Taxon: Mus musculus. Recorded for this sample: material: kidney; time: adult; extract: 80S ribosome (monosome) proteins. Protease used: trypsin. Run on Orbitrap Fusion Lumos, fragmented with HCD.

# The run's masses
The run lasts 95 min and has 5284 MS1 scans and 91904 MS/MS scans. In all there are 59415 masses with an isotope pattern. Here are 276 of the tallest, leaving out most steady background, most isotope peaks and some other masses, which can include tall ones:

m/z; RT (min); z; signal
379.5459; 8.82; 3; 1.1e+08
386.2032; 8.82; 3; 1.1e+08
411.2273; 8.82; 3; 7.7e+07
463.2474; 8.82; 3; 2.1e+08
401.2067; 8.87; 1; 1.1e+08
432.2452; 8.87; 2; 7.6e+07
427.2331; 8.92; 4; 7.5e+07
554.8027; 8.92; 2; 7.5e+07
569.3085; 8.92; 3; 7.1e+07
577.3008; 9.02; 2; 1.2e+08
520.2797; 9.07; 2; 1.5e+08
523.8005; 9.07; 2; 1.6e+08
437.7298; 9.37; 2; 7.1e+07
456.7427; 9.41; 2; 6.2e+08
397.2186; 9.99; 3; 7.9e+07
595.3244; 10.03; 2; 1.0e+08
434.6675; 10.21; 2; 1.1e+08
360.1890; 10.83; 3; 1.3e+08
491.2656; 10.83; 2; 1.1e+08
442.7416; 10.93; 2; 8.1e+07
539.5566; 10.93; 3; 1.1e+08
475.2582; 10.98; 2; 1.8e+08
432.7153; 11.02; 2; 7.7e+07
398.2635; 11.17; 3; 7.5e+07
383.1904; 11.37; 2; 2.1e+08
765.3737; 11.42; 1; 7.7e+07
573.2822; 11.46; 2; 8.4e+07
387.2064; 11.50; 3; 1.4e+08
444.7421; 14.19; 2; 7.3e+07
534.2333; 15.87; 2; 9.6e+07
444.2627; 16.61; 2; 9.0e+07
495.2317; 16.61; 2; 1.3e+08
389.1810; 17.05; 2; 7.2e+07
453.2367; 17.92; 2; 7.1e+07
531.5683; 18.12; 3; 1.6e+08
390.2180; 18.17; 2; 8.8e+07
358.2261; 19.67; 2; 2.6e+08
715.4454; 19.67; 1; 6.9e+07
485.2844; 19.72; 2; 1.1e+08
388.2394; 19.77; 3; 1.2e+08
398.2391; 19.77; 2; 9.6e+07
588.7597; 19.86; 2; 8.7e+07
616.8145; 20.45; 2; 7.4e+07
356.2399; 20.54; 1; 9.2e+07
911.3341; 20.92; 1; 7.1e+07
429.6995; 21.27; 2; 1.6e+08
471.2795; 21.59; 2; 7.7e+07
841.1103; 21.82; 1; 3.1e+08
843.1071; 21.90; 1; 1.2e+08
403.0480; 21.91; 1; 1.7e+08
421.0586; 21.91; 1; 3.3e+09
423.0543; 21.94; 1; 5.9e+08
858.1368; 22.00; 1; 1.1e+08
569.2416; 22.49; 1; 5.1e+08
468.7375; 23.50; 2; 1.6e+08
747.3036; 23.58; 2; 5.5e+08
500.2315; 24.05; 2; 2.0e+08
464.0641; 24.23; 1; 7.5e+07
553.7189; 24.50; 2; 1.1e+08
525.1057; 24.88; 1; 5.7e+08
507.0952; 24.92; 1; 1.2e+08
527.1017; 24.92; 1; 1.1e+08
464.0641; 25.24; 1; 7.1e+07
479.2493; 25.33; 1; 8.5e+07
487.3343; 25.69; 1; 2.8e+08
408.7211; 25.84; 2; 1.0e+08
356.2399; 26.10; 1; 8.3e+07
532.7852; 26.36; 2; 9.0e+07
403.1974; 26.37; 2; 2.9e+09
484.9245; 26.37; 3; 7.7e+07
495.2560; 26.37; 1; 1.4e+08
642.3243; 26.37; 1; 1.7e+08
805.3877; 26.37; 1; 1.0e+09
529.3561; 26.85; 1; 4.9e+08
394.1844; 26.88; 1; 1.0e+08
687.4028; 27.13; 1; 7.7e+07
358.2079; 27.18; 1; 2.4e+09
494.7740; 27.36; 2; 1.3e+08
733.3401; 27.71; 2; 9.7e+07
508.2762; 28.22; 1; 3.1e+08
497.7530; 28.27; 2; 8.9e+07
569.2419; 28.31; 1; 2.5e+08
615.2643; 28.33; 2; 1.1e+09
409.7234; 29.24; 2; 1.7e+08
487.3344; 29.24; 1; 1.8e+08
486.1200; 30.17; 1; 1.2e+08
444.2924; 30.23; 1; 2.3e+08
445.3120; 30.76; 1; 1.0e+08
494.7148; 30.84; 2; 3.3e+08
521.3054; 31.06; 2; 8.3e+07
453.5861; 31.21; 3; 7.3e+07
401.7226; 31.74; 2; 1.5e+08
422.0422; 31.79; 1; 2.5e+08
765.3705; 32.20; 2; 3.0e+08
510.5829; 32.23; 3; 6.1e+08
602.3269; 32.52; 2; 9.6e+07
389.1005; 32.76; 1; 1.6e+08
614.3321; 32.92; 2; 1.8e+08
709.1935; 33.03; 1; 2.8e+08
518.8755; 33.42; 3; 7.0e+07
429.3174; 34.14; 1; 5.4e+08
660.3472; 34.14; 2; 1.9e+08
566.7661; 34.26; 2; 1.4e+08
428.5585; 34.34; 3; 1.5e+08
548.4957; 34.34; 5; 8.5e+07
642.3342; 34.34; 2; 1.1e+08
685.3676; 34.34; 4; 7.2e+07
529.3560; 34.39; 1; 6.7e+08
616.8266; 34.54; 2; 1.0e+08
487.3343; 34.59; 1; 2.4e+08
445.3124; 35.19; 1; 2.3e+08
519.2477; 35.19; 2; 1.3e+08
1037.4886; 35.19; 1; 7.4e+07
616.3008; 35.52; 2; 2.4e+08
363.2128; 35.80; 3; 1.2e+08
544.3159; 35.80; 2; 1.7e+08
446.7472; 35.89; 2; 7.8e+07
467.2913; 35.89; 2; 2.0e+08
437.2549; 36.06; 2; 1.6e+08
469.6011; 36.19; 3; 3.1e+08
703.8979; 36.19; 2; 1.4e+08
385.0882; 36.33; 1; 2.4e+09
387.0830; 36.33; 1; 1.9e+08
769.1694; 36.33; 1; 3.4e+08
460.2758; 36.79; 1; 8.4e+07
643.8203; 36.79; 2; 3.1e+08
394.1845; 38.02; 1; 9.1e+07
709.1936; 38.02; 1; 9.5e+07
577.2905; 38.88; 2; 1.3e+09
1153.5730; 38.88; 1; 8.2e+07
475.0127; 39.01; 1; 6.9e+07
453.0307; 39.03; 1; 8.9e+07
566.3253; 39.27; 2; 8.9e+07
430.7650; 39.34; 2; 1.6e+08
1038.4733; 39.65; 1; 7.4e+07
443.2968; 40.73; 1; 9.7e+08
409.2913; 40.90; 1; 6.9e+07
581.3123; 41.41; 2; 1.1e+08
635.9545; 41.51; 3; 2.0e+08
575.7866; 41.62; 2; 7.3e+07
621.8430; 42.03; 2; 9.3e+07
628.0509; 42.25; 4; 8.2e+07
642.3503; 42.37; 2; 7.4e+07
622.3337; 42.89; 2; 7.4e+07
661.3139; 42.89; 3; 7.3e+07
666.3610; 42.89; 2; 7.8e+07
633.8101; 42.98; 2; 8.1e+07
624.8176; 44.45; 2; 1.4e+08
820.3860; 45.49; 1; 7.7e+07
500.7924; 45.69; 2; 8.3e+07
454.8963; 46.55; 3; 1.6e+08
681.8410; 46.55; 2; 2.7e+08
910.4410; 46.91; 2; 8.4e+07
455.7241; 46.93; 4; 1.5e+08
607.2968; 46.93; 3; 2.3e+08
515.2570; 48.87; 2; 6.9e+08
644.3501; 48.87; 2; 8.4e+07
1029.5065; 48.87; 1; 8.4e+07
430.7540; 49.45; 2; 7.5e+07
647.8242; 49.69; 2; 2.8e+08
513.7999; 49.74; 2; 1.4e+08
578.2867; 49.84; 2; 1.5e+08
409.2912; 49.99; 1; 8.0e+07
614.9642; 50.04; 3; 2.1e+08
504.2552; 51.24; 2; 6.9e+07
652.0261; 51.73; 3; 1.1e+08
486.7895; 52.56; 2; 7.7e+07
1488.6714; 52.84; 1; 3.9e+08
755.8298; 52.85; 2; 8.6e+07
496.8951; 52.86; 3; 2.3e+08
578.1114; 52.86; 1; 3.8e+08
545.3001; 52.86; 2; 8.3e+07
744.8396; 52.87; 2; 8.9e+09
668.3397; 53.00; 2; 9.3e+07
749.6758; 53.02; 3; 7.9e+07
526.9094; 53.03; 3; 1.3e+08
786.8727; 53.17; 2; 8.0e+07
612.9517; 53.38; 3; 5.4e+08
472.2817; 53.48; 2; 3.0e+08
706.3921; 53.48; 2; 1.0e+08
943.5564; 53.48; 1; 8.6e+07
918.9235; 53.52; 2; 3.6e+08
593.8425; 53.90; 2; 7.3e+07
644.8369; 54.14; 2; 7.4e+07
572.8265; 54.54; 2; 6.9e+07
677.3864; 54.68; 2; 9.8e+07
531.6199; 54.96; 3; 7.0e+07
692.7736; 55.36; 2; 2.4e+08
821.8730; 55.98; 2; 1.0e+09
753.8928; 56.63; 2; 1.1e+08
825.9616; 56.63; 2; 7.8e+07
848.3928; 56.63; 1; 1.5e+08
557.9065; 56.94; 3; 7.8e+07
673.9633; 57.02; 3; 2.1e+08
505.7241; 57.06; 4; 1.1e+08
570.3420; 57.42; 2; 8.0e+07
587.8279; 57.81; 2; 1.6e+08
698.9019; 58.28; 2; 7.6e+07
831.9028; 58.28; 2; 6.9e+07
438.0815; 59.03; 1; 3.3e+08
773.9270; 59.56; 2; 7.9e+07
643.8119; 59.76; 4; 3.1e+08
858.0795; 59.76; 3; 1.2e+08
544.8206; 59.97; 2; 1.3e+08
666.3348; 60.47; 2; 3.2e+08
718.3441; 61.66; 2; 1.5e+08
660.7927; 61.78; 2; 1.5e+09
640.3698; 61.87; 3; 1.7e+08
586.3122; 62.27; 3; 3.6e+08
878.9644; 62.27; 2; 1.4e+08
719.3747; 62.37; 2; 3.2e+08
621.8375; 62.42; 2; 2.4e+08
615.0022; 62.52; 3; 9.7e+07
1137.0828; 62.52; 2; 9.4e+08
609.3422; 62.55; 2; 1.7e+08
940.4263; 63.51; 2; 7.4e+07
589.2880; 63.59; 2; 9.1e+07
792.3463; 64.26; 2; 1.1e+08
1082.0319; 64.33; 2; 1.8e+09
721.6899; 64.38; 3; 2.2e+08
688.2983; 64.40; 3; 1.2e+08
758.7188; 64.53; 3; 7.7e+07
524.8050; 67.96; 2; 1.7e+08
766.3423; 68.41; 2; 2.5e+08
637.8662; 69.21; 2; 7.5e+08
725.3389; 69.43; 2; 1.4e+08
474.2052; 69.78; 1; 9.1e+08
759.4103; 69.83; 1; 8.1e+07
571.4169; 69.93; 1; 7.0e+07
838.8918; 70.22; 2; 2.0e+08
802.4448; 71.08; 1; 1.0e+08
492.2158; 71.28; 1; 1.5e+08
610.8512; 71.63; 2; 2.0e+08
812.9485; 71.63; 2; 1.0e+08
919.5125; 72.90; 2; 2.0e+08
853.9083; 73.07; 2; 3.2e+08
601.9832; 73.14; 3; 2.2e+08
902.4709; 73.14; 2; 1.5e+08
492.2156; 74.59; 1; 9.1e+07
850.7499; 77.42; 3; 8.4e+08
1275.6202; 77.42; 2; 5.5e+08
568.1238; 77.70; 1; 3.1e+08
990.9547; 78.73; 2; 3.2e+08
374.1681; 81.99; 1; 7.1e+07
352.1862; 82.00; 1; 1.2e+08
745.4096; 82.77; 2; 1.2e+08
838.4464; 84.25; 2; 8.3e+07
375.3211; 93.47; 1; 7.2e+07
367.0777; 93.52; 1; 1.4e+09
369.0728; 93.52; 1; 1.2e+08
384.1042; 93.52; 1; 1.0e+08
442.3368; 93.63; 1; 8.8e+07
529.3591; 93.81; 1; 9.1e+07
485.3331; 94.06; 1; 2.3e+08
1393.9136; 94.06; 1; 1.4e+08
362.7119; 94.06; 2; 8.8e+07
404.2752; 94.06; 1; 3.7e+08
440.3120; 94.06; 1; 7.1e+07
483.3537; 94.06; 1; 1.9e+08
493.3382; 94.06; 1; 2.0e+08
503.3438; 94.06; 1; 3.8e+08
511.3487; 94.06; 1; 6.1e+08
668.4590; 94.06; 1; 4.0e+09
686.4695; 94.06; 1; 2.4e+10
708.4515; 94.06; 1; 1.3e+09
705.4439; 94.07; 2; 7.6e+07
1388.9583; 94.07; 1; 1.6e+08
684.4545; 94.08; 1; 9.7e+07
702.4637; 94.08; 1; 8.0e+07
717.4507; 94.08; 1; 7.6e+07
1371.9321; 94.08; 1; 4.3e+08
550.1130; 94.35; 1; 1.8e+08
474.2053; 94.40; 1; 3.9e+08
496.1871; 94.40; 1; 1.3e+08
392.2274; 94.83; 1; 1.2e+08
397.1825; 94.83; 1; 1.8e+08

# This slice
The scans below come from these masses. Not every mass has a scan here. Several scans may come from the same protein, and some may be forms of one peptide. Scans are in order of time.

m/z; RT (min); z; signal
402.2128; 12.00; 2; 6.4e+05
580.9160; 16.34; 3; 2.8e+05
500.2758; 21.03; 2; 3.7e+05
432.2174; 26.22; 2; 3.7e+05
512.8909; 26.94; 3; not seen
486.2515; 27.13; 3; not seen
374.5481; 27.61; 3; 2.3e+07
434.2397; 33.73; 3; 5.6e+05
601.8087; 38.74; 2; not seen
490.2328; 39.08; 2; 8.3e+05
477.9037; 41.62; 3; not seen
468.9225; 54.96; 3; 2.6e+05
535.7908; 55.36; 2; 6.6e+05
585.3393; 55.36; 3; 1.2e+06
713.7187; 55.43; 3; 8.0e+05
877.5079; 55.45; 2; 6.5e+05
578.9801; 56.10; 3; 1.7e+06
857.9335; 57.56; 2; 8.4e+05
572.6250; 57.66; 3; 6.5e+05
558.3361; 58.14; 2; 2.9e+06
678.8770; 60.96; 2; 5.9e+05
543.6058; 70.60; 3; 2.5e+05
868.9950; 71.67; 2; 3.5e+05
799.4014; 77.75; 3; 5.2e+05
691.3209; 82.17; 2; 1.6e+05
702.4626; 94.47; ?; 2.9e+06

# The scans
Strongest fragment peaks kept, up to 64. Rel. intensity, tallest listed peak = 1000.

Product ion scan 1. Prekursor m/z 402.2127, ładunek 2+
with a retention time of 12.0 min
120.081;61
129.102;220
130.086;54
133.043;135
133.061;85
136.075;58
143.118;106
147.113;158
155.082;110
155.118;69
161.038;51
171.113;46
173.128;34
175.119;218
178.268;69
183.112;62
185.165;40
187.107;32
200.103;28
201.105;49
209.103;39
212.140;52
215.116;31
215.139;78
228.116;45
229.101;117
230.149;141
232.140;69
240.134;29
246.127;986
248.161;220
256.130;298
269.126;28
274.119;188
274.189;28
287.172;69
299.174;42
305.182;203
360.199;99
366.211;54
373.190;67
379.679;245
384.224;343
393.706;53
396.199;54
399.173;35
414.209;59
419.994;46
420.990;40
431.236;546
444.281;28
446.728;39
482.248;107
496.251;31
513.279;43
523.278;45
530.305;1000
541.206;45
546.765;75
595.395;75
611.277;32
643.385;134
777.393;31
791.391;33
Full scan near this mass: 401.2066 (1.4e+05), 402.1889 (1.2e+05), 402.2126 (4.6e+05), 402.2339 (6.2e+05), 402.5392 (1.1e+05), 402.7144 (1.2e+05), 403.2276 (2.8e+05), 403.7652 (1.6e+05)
Interpreted peaks: y1 +R 175.119, y2 +G 232.140, y3 +Q 360.199, y4 +A 431.236, y5 +V 530.305, y6 +L 643.385, b2 +C[Carbamidomethyl]L 274.119, b3 +V 373.190, y2-NH3 215.116, y4-NH3 414.209, y5-NH3 513.279, a1 133.043, a2 246.127, internal VA-CO 143.118, internal VA 171.113, internal AQ 200.103
Possible identities:
1. C[Carbamidomethyl]LVAQGR, probability 0.99

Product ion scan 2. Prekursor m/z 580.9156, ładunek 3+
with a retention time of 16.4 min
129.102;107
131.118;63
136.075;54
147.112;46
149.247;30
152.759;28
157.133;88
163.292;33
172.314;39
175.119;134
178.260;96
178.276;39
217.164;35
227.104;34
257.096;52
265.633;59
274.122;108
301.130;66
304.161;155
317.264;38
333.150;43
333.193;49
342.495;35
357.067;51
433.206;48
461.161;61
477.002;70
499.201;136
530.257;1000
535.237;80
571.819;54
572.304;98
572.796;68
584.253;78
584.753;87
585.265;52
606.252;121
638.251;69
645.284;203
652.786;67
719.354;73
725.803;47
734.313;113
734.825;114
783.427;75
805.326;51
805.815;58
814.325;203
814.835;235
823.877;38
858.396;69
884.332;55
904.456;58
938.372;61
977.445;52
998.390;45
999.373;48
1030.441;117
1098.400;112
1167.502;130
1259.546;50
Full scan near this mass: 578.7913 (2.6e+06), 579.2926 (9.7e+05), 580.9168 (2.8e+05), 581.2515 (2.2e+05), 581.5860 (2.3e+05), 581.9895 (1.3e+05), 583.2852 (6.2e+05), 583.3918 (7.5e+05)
Interpreted peaks: y1 +R 175.119, y2 +E 304.161, y3 +E 433.206, y4 +P 530.257, y4^2 265.633, y5 +D 645.284, y7 +NV 858.396, y9 +GD 1030.441, y10 +H 1167.502, y10^2 584.253, y11^2 +H 652.786, y12^2 +Y 734.313, y13^2 +C[Carbamidomethyl] 814.325, b2 +IC[Carbamidomethyl] 274.122, b8^2 499.201, b10^2 +VD 606.252, y12-NH3^2 725.803, y13-H2O^2 805.326, y13-NH3^2 805.815, internal PE 227.104, internal YH 301.130, internal C[Carbamidomethyl]YH 461.161, imm Y 136.075, y10^2 isotope 584.753
Possible identities:
1. IC[Carbamidomethyl]YHHGDNVDPEER, probability 0.99

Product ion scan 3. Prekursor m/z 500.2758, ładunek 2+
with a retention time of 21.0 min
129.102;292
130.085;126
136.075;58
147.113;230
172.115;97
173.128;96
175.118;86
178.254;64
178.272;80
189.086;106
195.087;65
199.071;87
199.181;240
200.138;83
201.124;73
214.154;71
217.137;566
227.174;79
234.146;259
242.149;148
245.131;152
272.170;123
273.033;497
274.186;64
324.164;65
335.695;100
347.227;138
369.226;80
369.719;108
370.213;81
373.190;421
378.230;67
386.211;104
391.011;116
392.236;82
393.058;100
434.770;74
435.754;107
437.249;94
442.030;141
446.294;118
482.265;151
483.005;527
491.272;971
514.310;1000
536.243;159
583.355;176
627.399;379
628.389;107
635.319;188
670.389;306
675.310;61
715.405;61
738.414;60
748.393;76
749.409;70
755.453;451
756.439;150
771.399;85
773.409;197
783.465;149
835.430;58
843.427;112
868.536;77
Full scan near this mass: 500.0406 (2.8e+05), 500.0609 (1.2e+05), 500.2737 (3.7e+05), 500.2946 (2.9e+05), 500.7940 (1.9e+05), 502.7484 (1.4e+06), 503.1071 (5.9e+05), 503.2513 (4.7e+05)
Interpreted peaks: y1 +K 147.113, y2 +S 234.146, y3 +L 347.227, y4 +V 446.294, y5 +H 583.355, y6 +S 670.389, y6^2 335.695, y7 +L 783.465, y7^2 392.236, y8^2 +S 435.754, y1-H2O 129.102, y1-NH3 130.085, b2-H2O 199.071, b5-H2O 536.243, b6-H2O 635.319, b7-H2O 748.393, b8-H2O 835.430, a2 189.086, p-H2O^2 491.272, internal SHV 324.164, internal LSHV 437.249
Possible identities:
1. ESLSHVLSK, probability 0.99

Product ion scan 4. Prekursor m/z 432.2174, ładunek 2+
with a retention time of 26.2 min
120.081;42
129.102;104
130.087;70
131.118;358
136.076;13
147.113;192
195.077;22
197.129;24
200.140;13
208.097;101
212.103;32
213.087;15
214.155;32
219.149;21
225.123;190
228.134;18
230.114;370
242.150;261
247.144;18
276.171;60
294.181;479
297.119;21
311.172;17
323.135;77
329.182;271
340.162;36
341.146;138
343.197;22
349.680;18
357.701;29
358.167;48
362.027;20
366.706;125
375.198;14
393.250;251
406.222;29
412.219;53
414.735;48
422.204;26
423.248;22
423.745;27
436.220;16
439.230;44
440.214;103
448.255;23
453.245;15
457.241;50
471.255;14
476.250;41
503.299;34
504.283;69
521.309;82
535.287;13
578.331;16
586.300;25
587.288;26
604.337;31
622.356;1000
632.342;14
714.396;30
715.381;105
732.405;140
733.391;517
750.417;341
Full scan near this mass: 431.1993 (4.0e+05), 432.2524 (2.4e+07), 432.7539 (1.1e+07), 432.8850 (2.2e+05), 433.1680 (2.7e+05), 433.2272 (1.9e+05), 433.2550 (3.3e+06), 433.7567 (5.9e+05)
Interpreted peaks: y1 +K 147.113, b2 +KA 200.140, b3 +E 329.182, b4 +Q 457.241, y1-H2O 129.102, y1-NH3 130.087, b3-H2O 311.172, b4-H2O 439.230, b4-NH3 440.214
Possible identities:
1. KAEQMEK, probability 0.50
2. EENPVFK with an M+1 precursor, probability 0.25
The evidence is split between these peptides.
Likely co-fragmented peptide: LQTQVFK (2+), giving b2 242.150, y2 294.181, b3 343.197, y3 393.250, b4 471.255, y4 521.309, y5 622.356, y6 750.417

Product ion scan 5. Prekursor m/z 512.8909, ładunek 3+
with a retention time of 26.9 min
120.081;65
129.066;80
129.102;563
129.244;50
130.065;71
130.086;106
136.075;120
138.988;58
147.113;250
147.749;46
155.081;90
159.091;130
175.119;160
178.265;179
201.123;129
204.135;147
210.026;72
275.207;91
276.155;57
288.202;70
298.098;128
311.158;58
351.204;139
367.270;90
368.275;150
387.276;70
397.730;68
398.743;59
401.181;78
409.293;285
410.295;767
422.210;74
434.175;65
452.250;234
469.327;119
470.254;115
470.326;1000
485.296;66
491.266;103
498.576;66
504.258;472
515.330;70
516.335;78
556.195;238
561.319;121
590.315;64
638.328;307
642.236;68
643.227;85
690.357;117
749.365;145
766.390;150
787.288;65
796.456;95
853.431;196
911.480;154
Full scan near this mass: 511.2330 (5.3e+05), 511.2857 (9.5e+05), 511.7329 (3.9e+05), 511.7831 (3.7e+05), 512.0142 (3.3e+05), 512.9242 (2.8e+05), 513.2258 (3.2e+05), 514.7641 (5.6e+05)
Interpreted peaks: y1 +K 147.113, y2 +G 204.135, y3 +F 351.204, y4 +T 452.250, y5 +W 638.328, y6 +Q 766.390, b2 +C[Carbamidomethyl]H 298.098, b6 556.195, b7 +S 643.227, y1-H2O 129.102, y1-NH3 130.086, y5-NH3^2 311.158, y6-NH3 749.365, internal GSQQ 401.181, imm F 120.081, imm W 159.091
Possible identities:
1. C[Carbamidomethyl]HGSGGSQQWTFGK, probability 0.99

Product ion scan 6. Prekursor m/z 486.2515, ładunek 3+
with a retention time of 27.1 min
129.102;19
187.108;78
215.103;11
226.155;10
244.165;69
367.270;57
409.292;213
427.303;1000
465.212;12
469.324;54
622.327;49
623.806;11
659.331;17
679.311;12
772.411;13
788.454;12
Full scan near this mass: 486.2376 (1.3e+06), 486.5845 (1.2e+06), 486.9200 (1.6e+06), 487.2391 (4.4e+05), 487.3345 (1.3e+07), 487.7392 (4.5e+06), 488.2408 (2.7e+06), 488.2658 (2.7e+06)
Interpreted peaks: y6 772.411, b2 +DV 215.103, y1-H2O 129.102, a2 187.108
Possible identities:
1. DVLEDIPRWEGK, probability 0.60

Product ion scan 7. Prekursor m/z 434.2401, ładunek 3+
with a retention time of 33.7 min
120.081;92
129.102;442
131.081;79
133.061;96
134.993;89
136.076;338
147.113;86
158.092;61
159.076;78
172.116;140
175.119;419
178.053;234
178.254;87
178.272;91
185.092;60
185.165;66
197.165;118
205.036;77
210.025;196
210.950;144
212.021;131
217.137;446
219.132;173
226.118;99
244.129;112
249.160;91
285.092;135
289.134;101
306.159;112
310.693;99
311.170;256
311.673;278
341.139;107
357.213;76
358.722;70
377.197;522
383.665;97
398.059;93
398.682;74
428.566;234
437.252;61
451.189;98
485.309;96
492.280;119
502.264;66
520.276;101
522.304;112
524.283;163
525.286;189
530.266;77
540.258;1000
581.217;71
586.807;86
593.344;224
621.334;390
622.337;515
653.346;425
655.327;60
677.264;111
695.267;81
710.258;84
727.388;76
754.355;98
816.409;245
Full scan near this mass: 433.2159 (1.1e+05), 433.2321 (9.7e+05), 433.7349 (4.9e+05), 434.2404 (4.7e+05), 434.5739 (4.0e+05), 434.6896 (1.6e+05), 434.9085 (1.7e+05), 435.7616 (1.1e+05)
Interpreted peaks: y1 +R 175.119, y2 +M 306.159, y3 +A 377.197, y4 +Y 540.258, y5 +L 653.346, y6 +Y 816.409, y8^2 +DK 530.266, y9^2 +I 586.807, b3 +KID 357.213, b4 +K 485.309, y1-NH3 158.092, y2-NH3 289.134, p-NH3^3 428.566, internal IDKY 520.276, imm Y 136.076
Possible identities:
1. KIDKYLYAMR, probability 0.99

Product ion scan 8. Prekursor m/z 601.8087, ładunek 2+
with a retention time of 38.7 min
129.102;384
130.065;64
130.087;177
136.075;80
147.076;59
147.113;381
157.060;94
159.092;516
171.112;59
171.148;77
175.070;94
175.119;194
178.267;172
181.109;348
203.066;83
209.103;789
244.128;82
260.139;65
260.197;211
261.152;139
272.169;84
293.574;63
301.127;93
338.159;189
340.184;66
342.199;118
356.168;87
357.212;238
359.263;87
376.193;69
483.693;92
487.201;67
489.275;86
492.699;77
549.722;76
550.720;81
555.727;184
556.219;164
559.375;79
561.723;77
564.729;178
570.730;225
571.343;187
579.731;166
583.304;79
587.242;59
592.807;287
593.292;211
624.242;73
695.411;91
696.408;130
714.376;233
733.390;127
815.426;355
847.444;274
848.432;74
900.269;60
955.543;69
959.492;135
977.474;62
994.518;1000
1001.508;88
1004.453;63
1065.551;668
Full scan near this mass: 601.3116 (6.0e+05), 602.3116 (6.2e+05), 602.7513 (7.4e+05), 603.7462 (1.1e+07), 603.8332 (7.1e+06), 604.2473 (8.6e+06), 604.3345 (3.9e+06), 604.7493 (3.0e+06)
Interpreted peaks: y1 +R 175.119, y3 +SN 376.193, y4 +I 489.275, y6 +ML 733.390, y7 +N 847.444, y8 +F 994.518, y9 +A 1065.551, b2 +HA 209.103, b3 +F 356.168, b5^2 +NM 301.127, y8-NH3 977.474, b3-H2O 338.159, a2 181.109, p-H2O^2 592.807, p-NH3^2 593.292
Possible identities:
1. HAFNMLISNR, probability 0.99

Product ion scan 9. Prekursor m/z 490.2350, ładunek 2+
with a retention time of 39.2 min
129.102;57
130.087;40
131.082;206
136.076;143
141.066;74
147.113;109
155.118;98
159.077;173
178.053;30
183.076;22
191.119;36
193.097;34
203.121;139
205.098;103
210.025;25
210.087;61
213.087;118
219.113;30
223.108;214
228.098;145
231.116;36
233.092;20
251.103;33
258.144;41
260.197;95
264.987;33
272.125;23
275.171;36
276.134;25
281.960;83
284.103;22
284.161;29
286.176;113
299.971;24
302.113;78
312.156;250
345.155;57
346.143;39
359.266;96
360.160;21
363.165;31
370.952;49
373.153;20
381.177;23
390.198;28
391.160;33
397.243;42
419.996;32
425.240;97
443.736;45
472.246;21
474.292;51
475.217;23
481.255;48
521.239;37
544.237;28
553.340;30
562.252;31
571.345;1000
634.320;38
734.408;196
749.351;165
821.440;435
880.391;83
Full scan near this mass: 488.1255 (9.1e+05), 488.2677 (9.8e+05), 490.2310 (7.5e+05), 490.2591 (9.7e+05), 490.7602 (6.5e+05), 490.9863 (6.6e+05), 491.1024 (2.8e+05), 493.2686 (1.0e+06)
Interpreted peaks: y1 +K 147.113, y2 +Q 275.171, y3 +D 390.198, y4 +M 521.239, y5 +L 634.320, y6 +D 749.351, y7 +M 880.391, b2 +VM 231.116, b3 +D 346.143, y1-H2O 129.102, y1-NH3 130.087, y2-NH3 258.144, a2 203.121
Possible identities:
1. VMDLMDQK, probability 0.90

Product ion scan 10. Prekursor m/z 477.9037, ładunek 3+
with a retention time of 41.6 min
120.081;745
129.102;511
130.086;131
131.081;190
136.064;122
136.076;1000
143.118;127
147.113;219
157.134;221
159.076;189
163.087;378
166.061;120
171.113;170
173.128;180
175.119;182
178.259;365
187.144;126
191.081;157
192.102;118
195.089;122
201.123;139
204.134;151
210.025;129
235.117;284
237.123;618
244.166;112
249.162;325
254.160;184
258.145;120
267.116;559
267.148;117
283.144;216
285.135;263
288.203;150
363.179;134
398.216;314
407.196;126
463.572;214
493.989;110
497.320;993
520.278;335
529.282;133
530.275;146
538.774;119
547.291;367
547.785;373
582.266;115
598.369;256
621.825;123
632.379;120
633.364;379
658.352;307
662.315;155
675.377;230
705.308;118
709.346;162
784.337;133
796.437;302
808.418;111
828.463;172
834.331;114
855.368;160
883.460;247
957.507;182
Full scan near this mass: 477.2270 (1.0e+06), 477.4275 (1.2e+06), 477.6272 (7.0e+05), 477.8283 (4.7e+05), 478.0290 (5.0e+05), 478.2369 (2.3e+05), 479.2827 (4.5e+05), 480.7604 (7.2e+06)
Interpreted peaks: y1 +K 147.113, y2 +P 244.166, y4 +PR 497.320, y4^2 249.162, y5 +T 598.369, y7 +TE 828.463, y8 +E 957.507, y9^2 +H 547.785, b1 +[Carbamyl]-F 191.081, b5 705.308, b6 +E 834.331, y1-H2O 129.102, y1-NH3 130.086, y9-H2O^2 538.774, a1 163.087, imm F 120.081
Possible identities:
1. [Carbamyl]-FFHETETPRPK, probability 0.85

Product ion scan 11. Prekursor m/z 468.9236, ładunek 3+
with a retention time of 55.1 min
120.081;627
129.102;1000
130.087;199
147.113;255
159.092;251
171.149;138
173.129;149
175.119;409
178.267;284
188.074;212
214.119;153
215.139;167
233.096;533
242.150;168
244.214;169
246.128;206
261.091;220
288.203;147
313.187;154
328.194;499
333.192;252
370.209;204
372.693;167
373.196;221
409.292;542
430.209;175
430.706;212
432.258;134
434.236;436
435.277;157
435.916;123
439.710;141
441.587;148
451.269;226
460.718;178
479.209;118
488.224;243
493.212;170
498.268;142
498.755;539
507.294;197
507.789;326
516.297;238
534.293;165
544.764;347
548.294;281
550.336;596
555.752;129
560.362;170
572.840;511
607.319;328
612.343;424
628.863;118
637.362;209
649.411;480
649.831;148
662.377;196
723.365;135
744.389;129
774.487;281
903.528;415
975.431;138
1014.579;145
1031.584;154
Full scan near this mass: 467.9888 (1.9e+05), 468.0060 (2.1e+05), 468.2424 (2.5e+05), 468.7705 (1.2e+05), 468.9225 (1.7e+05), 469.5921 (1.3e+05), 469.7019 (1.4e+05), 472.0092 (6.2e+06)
Interpreted peaks: y1 +K 147.113, y2 +W 333.192, y3 +V 432.258, y4 +K 560.362, y6 +TI 774.487, y7 +E 903.528, y8 +Q 1031.584, y8^2 516.297, y9^2 +L 572.840, y10^2 +E 637.362, b2 +ME 261.091, y1-H2O 129.102, y1-NH3 130.087, y8-H2O^2 507.294, y8-NH3^2 507.789, a2 233.096, imm W 159.092
Possible identities:
1. MELQETIKVWK, probability 0.99

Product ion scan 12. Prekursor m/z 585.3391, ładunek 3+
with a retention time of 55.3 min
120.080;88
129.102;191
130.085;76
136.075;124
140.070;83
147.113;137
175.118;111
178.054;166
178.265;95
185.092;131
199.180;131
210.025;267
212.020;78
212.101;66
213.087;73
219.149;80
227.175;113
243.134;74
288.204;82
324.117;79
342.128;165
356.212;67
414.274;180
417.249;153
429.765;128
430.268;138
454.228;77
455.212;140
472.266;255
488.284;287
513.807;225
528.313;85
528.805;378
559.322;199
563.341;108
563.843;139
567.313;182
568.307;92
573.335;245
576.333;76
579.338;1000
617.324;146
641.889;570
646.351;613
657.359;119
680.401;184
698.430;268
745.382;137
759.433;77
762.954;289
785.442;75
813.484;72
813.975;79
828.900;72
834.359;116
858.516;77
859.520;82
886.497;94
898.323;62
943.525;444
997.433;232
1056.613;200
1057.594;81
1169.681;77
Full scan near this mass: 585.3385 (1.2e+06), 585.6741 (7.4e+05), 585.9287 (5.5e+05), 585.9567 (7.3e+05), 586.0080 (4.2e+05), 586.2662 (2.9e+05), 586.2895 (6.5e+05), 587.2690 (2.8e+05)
Interpreted peaks: y1 +K 147.113, y4 +PGL 414.274, y5 +N 528.313, y6 +E 657.359, y7 +K 785.442, y8 +T 886.497, y9 +G 943.525, y9^2 472.266, y10 +L 1056.613, y10^2 528.805, y11 +L 1169.681, y12^2 +L 641.889, y13^2 +L 698.430, y14^2 +E 762.954, y15^2 +T 813.484, y1-H2O 129.102, y1-NH3 130.085, y11-H2O^2 576.333, b2-H2O 212.101, b2-NH3 213.087, b3-NH3 342.128, b4-H2O 454.228, b4-NH3 455.212, b5-H2O 567.313, b5-NH3 568.307, b6-H2O 680.401, p-H2O^3 579.338, internal LL-CO 199.180, internal LL 227.175, internal EL 243.134
Possible identities:
1. QTELLLLGTKENPGLK, probability 0.99

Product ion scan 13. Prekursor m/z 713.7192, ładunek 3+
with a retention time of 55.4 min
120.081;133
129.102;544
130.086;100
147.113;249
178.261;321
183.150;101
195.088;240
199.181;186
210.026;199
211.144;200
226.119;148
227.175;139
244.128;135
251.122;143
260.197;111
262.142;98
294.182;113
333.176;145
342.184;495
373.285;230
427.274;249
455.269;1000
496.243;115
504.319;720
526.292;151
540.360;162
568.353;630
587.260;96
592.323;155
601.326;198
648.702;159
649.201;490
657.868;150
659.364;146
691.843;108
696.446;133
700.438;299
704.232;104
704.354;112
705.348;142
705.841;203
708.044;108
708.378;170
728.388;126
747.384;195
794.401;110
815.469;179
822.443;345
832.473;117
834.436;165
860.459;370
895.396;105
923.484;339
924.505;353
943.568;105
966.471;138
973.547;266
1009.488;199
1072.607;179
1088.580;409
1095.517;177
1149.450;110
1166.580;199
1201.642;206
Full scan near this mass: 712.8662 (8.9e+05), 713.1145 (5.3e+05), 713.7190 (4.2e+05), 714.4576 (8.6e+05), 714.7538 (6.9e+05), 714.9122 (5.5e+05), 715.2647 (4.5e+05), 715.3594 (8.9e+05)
Interpreted peaks: y1 +K 147.113, y2 +D 262.142, y3 +A 333.176, y4 +Y 496.243, y8 822.443, y9 +T 923.484, y10^2 +K 526.292, b7 747.384, b8 +L 860.459, b9 +L 973.547, b10 +D 1088.580, b12^2 +KT 659.364, y1-H2O 129.102, y1-NH3 130.086, y2-H2O 244.128, a8 832.473, p-NH3^3 708.044, imm F 120.081, p-NH3^3 isotope 708.378
Possible identities:
1. FTRGEVGLLDKTGGVLYADK, probability 0.99

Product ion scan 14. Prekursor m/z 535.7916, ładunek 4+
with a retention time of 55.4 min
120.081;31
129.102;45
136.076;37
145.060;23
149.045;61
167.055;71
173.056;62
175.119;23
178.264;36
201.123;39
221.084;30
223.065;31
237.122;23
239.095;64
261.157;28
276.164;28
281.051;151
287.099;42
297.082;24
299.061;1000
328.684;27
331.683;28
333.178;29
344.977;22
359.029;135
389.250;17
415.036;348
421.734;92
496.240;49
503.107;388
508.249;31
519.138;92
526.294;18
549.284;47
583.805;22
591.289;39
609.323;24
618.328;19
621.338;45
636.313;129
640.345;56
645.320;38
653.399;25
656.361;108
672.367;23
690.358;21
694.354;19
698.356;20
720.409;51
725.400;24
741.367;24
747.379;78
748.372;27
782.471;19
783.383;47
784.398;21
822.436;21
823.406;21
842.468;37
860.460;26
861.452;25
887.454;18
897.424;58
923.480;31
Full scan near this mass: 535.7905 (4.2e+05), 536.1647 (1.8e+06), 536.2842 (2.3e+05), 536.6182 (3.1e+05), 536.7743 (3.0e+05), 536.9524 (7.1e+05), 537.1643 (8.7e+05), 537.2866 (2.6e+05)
Interpreted peaks: y3 +ADK 333.178, y4 +Y 496.240, y5 +L 609.323, y8 +GGV 822.436, y9 +T 923.480, y10^2 +K 526.294, y11^2 +D 583.805, y12^2 +L 640.345, y14^2 +GL 725.400, b5 591.289, b6 +V 690.358, b7 +G 747.379, b8 +L 860.460, y1-H2O 129.102, b8-H2O^2 421.734, imm F 120.081, imm Y 136.076
Possible identities:
1. FTRGEVGLLDKTGGVLYADK with an M+1 precursor, probability 0.90

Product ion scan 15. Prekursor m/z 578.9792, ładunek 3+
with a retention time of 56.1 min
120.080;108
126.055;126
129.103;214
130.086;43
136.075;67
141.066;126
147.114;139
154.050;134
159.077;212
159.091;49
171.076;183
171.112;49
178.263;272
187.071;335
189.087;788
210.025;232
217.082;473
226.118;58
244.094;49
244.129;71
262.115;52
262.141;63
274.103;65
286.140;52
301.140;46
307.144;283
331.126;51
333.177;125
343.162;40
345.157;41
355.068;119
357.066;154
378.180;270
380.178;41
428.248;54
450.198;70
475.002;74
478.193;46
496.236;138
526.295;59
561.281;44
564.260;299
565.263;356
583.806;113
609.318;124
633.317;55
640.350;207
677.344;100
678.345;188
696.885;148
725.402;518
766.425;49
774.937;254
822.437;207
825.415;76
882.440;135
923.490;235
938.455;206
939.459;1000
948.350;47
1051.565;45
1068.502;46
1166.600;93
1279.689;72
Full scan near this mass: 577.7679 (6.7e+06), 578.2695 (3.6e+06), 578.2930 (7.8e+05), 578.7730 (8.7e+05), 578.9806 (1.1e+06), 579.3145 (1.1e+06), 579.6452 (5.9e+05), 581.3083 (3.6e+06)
Compared with scan 13, this peptide measures about 404.22 Da lighter. The peaks in common include scan 13's y1, y2, y3, y4, y8, y9 and y10^2. Shifted by that mass: that scan's b7 to 343.162 (b4 here).
Interpreted peaks: y1 +K 147.114, y2 +D 262.141, y3 +A 333.177, y4 +Y 496.236, y5 +L 609.318, y8 +GGV 822.437, y9 +T 923.490, y10 +K 1051.565, y10^2 526.295, y11 +D 1166.600, y11^2 583.806, y12 +L 1279.689, y12^2 640.350, y13^2 +L 696.885, y14^2 +G 725.402, y15^2 +V 774.937, b2 +GE 187.071, b3 +V 286.140, b4 +G 343.162, y1-H2O 129.103, y1-NH3 130.086, y2-H2O 244.129, y15-NH3^2 766.425, a2 159.077, imm Y 136.075
Possible identities:
1. GEVGLLDKTGGVLYADK, probability 0.99
Likely co-fragmented peptide: SEGGFIWAC[Carbamidomethyl]K (2+), giving b2 217.082, b3 274.103, y2 307.144, b4 331.126, y3 378.180, b5 478.193, y4 564.260, y5 677.344, y8 938.455

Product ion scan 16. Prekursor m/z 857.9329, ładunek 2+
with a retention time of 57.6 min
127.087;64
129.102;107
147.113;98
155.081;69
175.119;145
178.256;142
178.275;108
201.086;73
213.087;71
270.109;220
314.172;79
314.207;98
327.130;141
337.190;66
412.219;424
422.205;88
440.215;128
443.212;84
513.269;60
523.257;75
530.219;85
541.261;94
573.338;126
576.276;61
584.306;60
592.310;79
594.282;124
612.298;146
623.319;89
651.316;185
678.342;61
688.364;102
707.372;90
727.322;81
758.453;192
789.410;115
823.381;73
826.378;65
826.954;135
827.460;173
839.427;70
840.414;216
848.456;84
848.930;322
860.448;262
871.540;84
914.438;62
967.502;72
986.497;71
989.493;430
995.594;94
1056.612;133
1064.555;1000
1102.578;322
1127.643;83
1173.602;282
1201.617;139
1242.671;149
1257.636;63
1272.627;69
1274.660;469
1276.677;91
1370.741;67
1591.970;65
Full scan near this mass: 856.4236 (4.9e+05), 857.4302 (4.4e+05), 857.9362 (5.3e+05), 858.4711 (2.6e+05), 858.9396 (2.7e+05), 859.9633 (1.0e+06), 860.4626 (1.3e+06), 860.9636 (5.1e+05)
Interpreted peaks: y1 +K 147.113, y5 573.338, y6 +D 688.364, y7 +T 789.410, y8 +A 860.448, y9 +E 989.493, y10 +L 1102.578, y11 +A 1173.602, y12 +T 1274.660, b2 +GP 155.081, b3 +D 270.109, b4 +G 327.130, b5 +L 440.215, b6 +T 541.261, b7 +A 612.298, y1-H2O 129.102, y3-NH3 314.207, y12-NH3 1257.636, b5-H2O 422.205, b6-H2O 523.257, b7-H2O 594.282, b8-H2O 707.372, a2 127.087, a5 412.219, a6 513.269, a7 584.306, p-NH3^2 848.930, internal EA 201.086, internal PD 213.087, internal ALE 314.172
Possible identities:
1. GPDGLTALEATDNQAIK with an M+1 precursor, probability 0.90

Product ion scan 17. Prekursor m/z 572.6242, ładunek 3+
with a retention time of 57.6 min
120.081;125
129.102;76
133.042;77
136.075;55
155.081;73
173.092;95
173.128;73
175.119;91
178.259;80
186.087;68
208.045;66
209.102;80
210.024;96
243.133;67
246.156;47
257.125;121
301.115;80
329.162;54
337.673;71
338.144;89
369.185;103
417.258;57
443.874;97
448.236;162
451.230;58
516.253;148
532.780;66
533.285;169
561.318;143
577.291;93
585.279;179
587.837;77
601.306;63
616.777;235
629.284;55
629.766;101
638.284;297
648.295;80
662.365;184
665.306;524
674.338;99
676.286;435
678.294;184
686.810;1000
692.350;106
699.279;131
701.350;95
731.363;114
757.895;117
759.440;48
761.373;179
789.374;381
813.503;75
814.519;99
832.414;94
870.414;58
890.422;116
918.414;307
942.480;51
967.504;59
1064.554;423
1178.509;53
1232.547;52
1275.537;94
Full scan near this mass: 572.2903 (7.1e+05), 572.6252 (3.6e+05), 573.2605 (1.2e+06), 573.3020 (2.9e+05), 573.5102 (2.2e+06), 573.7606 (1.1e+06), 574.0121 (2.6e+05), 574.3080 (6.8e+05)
Interpreted peaks: y1 +R 175.119, y3 +C[Carbamidomethyl]I 448.236, y4 +L 561.318, y5 +T 662.365, y8 +GTF 967.504, y9 +P 1064.554, y9^2 532.780, y10^2 +H 601.306, y12^2 +EA 701.350, y13^2 +L 757.895, y12-H2O^2 692.350, a2 173.092, imm F 120.081, imm C(cam) 133.042, y9^2 isotope 533.285
Possible identities:
1. EALEAHPGTFTLC[Carbamidomethyl]IR with an M+1 precursor, probability 0.99

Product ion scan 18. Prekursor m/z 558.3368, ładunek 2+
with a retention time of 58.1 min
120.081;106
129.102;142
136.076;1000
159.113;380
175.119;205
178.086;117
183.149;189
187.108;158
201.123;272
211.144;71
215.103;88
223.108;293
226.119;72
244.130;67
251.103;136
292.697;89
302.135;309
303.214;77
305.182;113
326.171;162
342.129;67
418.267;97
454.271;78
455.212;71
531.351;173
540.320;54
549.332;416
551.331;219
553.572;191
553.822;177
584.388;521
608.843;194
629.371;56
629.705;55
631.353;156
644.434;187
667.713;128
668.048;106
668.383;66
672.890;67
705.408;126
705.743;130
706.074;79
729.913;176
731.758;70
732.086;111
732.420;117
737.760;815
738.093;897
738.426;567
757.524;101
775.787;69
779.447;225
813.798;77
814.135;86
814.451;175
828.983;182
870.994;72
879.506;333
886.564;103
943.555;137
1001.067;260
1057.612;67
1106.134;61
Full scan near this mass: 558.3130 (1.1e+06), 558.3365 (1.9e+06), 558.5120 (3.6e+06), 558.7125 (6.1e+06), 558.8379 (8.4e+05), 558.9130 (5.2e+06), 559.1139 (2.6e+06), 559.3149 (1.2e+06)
Compared with scan 12, the neutral mass is about 638.34 Da lighter. Shifted by that mass: scan 12's y9 to 305.182 (y3 here), y10 to 418.267 (y4 here), y11 to 531.351 (y5 here).
Interpreted peaks: y3 +GTK 305.182, y4 +L 418.267, y5 +L 531.351, y6 +L 644.434, y7 +L 757.524, y8 +E 886.564, y1-H2O 129.102, b3-NH3 342.129, b4-NH3 455.212, p-H2O^2 549.332
Possible identities:
1. QTELLLLGTK, probability 0.90

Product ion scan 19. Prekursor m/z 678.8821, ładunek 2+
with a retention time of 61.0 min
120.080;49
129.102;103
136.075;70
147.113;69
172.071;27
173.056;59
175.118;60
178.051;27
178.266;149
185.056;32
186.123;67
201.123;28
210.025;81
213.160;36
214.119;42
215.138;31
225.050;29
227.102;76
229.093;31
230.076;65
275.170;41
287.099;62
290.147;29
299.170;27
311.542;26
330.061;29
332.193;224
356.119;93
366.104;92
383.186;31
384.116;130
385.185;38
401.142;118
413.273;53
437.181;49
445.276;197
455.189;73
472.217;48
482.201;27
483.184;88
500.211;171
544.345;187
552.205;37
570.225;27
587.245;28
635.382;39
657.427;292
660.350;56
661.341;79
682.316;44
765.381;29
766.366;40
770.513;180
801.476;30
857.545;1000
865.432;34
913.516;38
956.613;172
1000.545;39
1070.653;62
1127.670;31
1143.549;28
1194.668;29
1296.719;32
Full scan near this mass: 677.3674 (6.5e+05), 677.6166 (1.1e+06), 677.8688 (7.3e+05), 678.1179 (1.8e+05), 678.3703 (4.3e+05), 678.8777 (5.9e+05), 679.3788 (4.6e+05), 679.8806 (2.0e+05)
Interpreted peaks: y1 +K 147.113, y3 +GA 275.170, y4 +G 332.193, y5 +L 445.276, y6 +V 544.345, y7 +I 657.427, y8 +I 770.513, y9 +S 857.545, y10 +V 956.613, y11 +N 1070.653, y12 +G 1127.670, b2 +DG 173.056, b3 +G 230.076, b4 +G 287.099, b5 +N 401.142, b6 +V 500.211, b7 +S 587.245, y1-H2O 129.102, y2-NH3 201.123, b5-NH3 384.116, b6-H2O 482.201, b6-NH3 483.184, b8-H2O 682.316, a6 472.217, internal GN 172.071, internal NV-CO 186.123, internal IV 213.160, internal NV 214.119, internal GGN 229.093, internal LGGA 299.170, internal VSII 413.273
Possible identities:
1. DGGGNVSIIVLGGAK, probability 0.90

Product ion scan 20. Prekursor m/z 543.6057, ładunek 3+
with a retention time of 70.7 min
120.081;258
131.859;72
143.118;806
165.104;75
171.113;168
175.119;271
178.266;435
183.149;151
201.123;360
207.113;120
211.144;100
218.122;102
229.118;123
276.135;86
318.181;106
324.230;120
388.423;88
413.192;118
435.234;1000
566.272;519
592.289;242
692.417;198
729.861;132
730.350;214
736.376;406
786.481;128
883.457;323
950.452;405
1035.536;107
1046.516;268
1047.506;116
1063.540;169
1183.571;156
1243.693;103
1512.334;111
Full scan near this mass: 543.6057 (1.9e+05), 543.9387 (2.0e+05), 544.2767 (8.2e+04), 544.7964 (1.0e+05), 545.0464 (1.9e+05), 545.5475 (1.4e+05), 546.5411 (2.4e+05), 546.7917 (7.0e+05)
Interpreted peaks: y1 +R 175.119, y3 +PY 435.234, y3^2 218.122, y4 +M 566.272, y6 +GI 736.376, y7 +F 883.457, y8 +Y 1046.516, y9 +H 1183.571, y9^2 592.289, y11^2 +FQ 729.861, b2 +GI 171.113, b3 +F 318.181, b8 950.452, b9 +I 1063.540, a2 143.118, a9 1035.536, internal FQ 276.135, internal FQH 413.192, imm F 120.081
Possible identities:
1. GIFQHYFGIMPYR, probability 0.99

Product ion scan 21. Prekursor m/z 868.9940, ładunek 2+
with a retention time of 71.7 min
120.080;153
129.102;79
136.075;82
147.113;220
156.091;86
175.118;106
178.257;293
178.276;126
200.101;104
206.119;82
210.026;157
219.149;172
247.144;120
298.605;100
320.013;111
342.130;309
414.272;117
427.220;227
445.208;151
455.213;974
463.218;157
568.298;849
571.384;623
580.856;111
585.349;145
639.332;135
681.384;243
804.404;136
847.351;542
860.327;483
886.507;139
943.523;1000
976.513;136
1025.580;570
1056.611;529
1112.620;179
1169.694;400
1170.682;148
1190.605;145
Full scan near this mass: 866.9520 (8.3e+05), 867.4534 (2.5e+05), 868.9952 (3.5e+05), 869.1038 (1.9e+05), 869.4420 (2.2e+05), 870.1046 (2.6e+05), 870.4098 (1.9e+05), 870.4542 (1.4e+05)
Compared with scan 12, this peptide measures about 17.02 Da lighter. The peaks in common include that scan's y1, y4, y8, y9, y10 and y11.
Interpreted peaks: y1 +K 147.113, y4 +PGL 414.272, y8 886.507, y9 +G 943.523, y10 +L 1056.611, y11 +L 1169.694, y11^2 585.349, b3 +[Gln->pyro-Glu]-QTE 342.130, b4 +L 455.213, b5 +L 568.298, b6 +L 681.384, y1-H2O 129.102, a4 427.220
Possible identities:
1. [Gln->pyro-Glu]-QTELLLLGTKENPGLK, probability 0.99

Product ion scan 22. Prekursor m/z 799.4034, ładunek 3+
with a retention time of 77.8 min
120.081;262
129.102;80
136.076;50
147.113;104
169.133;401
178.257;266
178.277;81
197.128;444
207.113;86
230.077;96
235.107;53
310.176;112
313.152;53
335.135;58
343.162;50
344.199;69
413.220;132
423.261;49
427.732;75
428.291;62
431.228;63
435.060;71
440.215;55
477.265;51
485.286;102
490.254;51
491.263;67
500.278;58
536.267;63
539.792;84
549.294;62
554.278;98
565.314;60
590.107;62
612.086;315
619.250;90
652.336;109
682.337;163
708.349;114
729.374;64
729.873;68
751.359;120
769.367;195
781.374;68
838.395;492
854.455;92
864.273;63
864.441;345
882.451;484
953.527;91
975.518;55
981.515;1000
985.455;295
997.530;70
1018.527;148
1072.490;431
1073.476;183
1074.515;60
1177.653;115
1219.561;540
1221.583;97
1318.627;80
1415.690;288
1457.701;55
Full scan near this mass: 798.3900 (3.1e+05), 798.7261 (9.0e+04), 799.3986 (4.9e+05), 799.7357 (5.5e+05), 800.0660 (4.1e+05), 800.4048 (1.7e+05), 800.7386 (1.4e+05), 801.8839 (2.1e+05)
Interpreted peaks: y1 +K 147.113, y2 +Y 310.176, y3 +L 423.261, y5 +ND 652.336, y6 +E 781.374, y7 +G 838.395, y8 +F 985.455, y9 +S 1072.490, y10 +F 1219.561, y11 +V 1318.627, y12 +P 1415.690, y12^2 708.349, b5 554.278, b7 +GA 682.337, b8 +S 769.367, b9 +L 882.451, b10 +V 981.515, b10^2 491.263, b11^2 +P 539.792, b12 +V 1177.653, y1-H2O 129.102, b5-H2O 536.267, b8-H2O 751.359, b9-H2O 864.441, a9 854.455, a10 953.527, internal VP-CO 169.133, internal VP 197.128, internal FS-CO 207.113, internal ND 230.077, internal FS 235.107, internal NDL 343.162, internal PVF 344.199, internal PVFS 431.228, imm F 120.081, imm Y 136.076
Possible identities:
1. MALTHGASLVPVFSFGENDLYK, probability 0.99

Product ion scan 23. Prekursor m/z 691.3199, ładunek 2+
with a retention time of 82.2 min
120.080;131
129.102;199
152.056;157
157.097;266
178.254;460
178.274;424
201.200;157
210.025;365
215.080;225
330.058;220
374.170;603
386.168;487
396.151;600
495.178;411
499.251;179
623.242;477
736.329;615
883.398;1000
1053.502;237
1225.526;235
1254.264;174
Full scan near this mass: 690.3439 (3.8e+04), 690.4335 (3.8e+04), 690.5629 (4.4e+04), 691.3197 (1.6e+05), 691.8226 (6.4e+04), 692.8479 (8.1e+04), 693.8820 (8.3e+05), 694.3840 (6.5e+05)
Interpreted peaks: y3 +C[Carbamidomethyl]C[Carbamidomethyl]R 495.178, y4 +Q 623.242, y5 +L 736.329, y6 +F 883.398, y8 +GL 1053.502, y10 +GD 1225.526, b1 +[Carbamyl]-L 157.097, b4 +GDG 386.168, b5 +L 499.251, a1 129.102, imm F 120.080
Possible identities:
1. [Carbamyl]-LGDGLFLQC[Carbamidomethyl]C[Carbamidomethyl]R, probability 0.90

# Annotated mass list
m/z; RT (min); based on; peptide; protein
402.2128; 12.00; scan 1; C[Carbamidomethyl]LVAQGR; Galnt11
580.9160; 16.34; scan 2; IC[Carbamidomethyl]YHHGDNVDPEER; Pipox
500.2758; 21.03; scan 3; ESLSHVLSK; Mogat1
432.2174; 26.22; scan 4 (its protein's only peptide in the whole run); KAEQMEK (only a guess); Smg6, if the peptide is right (rests on one peptide)
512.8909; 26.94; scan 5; C[Carbamidomethyl]HGSGGSQQWTFGK; Galnt11
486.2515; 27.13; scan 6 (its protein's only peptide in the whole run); DVLEDIPRWEGK (uncertain); Map2, if the peptide is right (rests on one peptide)
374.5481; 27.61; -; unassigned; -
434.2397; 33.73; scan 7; KIDKYLYAMR; Hk1
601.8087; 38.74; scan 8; HAFNMLISNR; Galnt11
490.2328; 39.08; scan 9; VMDLMDQK; Galnt11
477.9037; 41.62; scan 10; [Carbamyl]-FFHETETPRPK; Ndufa6
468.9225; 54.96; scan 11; MELQETIKVWK; Ndufa6
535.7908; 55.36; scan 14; FTRGEVGLLDKTGGVLYADK with an M+1 precursor; Pipox
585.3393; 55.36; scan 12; QTELLLLGTKENPGLK; Pipox
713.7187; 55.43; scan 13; FTRGEVGLLDKTGGVLYADK; Pipox
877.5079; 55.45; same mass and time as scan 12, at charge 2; QTELLLLGTKENPGLK; Pipox
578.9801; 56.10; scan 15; GEVGLLDKTGGVLYADK; Pipox
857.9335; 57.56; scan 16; GPDGLTALEATDNQAIK with an M+1 precursor; Mtpn
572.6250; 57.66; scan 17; EALEAHPGTFTLC[Carbamidomethyl]IR with an M+1 precursor; Mogat1
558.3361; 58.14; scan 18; QTELLLLGTK; Pipox
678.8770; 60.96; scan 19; DGGGNVSIIVLGGAK; Mogat1
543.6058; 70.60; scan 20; GIFQHYFGIMPYR; Mogat1
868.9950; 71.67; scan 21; [Gln->pyro-Glu]-QTELLLLGTKENPGLK; Pipox
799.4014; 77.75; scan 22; MALTHGASLVPVFSFGENDLYK; Mogat1
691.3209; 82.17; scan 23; [Carbamyl]-LGDGLFLQC[Carbamidomethyl]C[Carbamidomethyl]R; Idh3g
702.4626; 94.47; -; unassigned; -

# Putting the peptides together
- Scans 1, 5, 8 and 9: 4 peptides of Polypeptide N-acetylgalactosaminyltransferase 11 (Galnt11, Q921L8). These scans cover residues 117-126, 493-499, 553-566 and 581-588 of its 608 residues.
- Scans 2, 12, 13, 14, 15, 18 and 21: 5 peptides of Peroxisomal sarcosine oxidase (Pipox, Q9D826). These scans cover residues 89-104, 134-153 and 270-283 of its 390 residues.
- Scans 3, 17, 19, 20 and 22: 5 peptides of 2-acylglycerol O-acyltransferase 1 (Mogat1, Q91ZV4). These scans cover residues 167-205, 213-234 and 266-278 of its 335 residues.
- Scans 10 and 11: 2 peptides of NADH dehydrogenase [ubiquinone] 1 alpha subcomplex subunit 6 (Ndufa6, Q9CQZ5). These scans cover residues 91-101 and 109-119 of its 131 residues.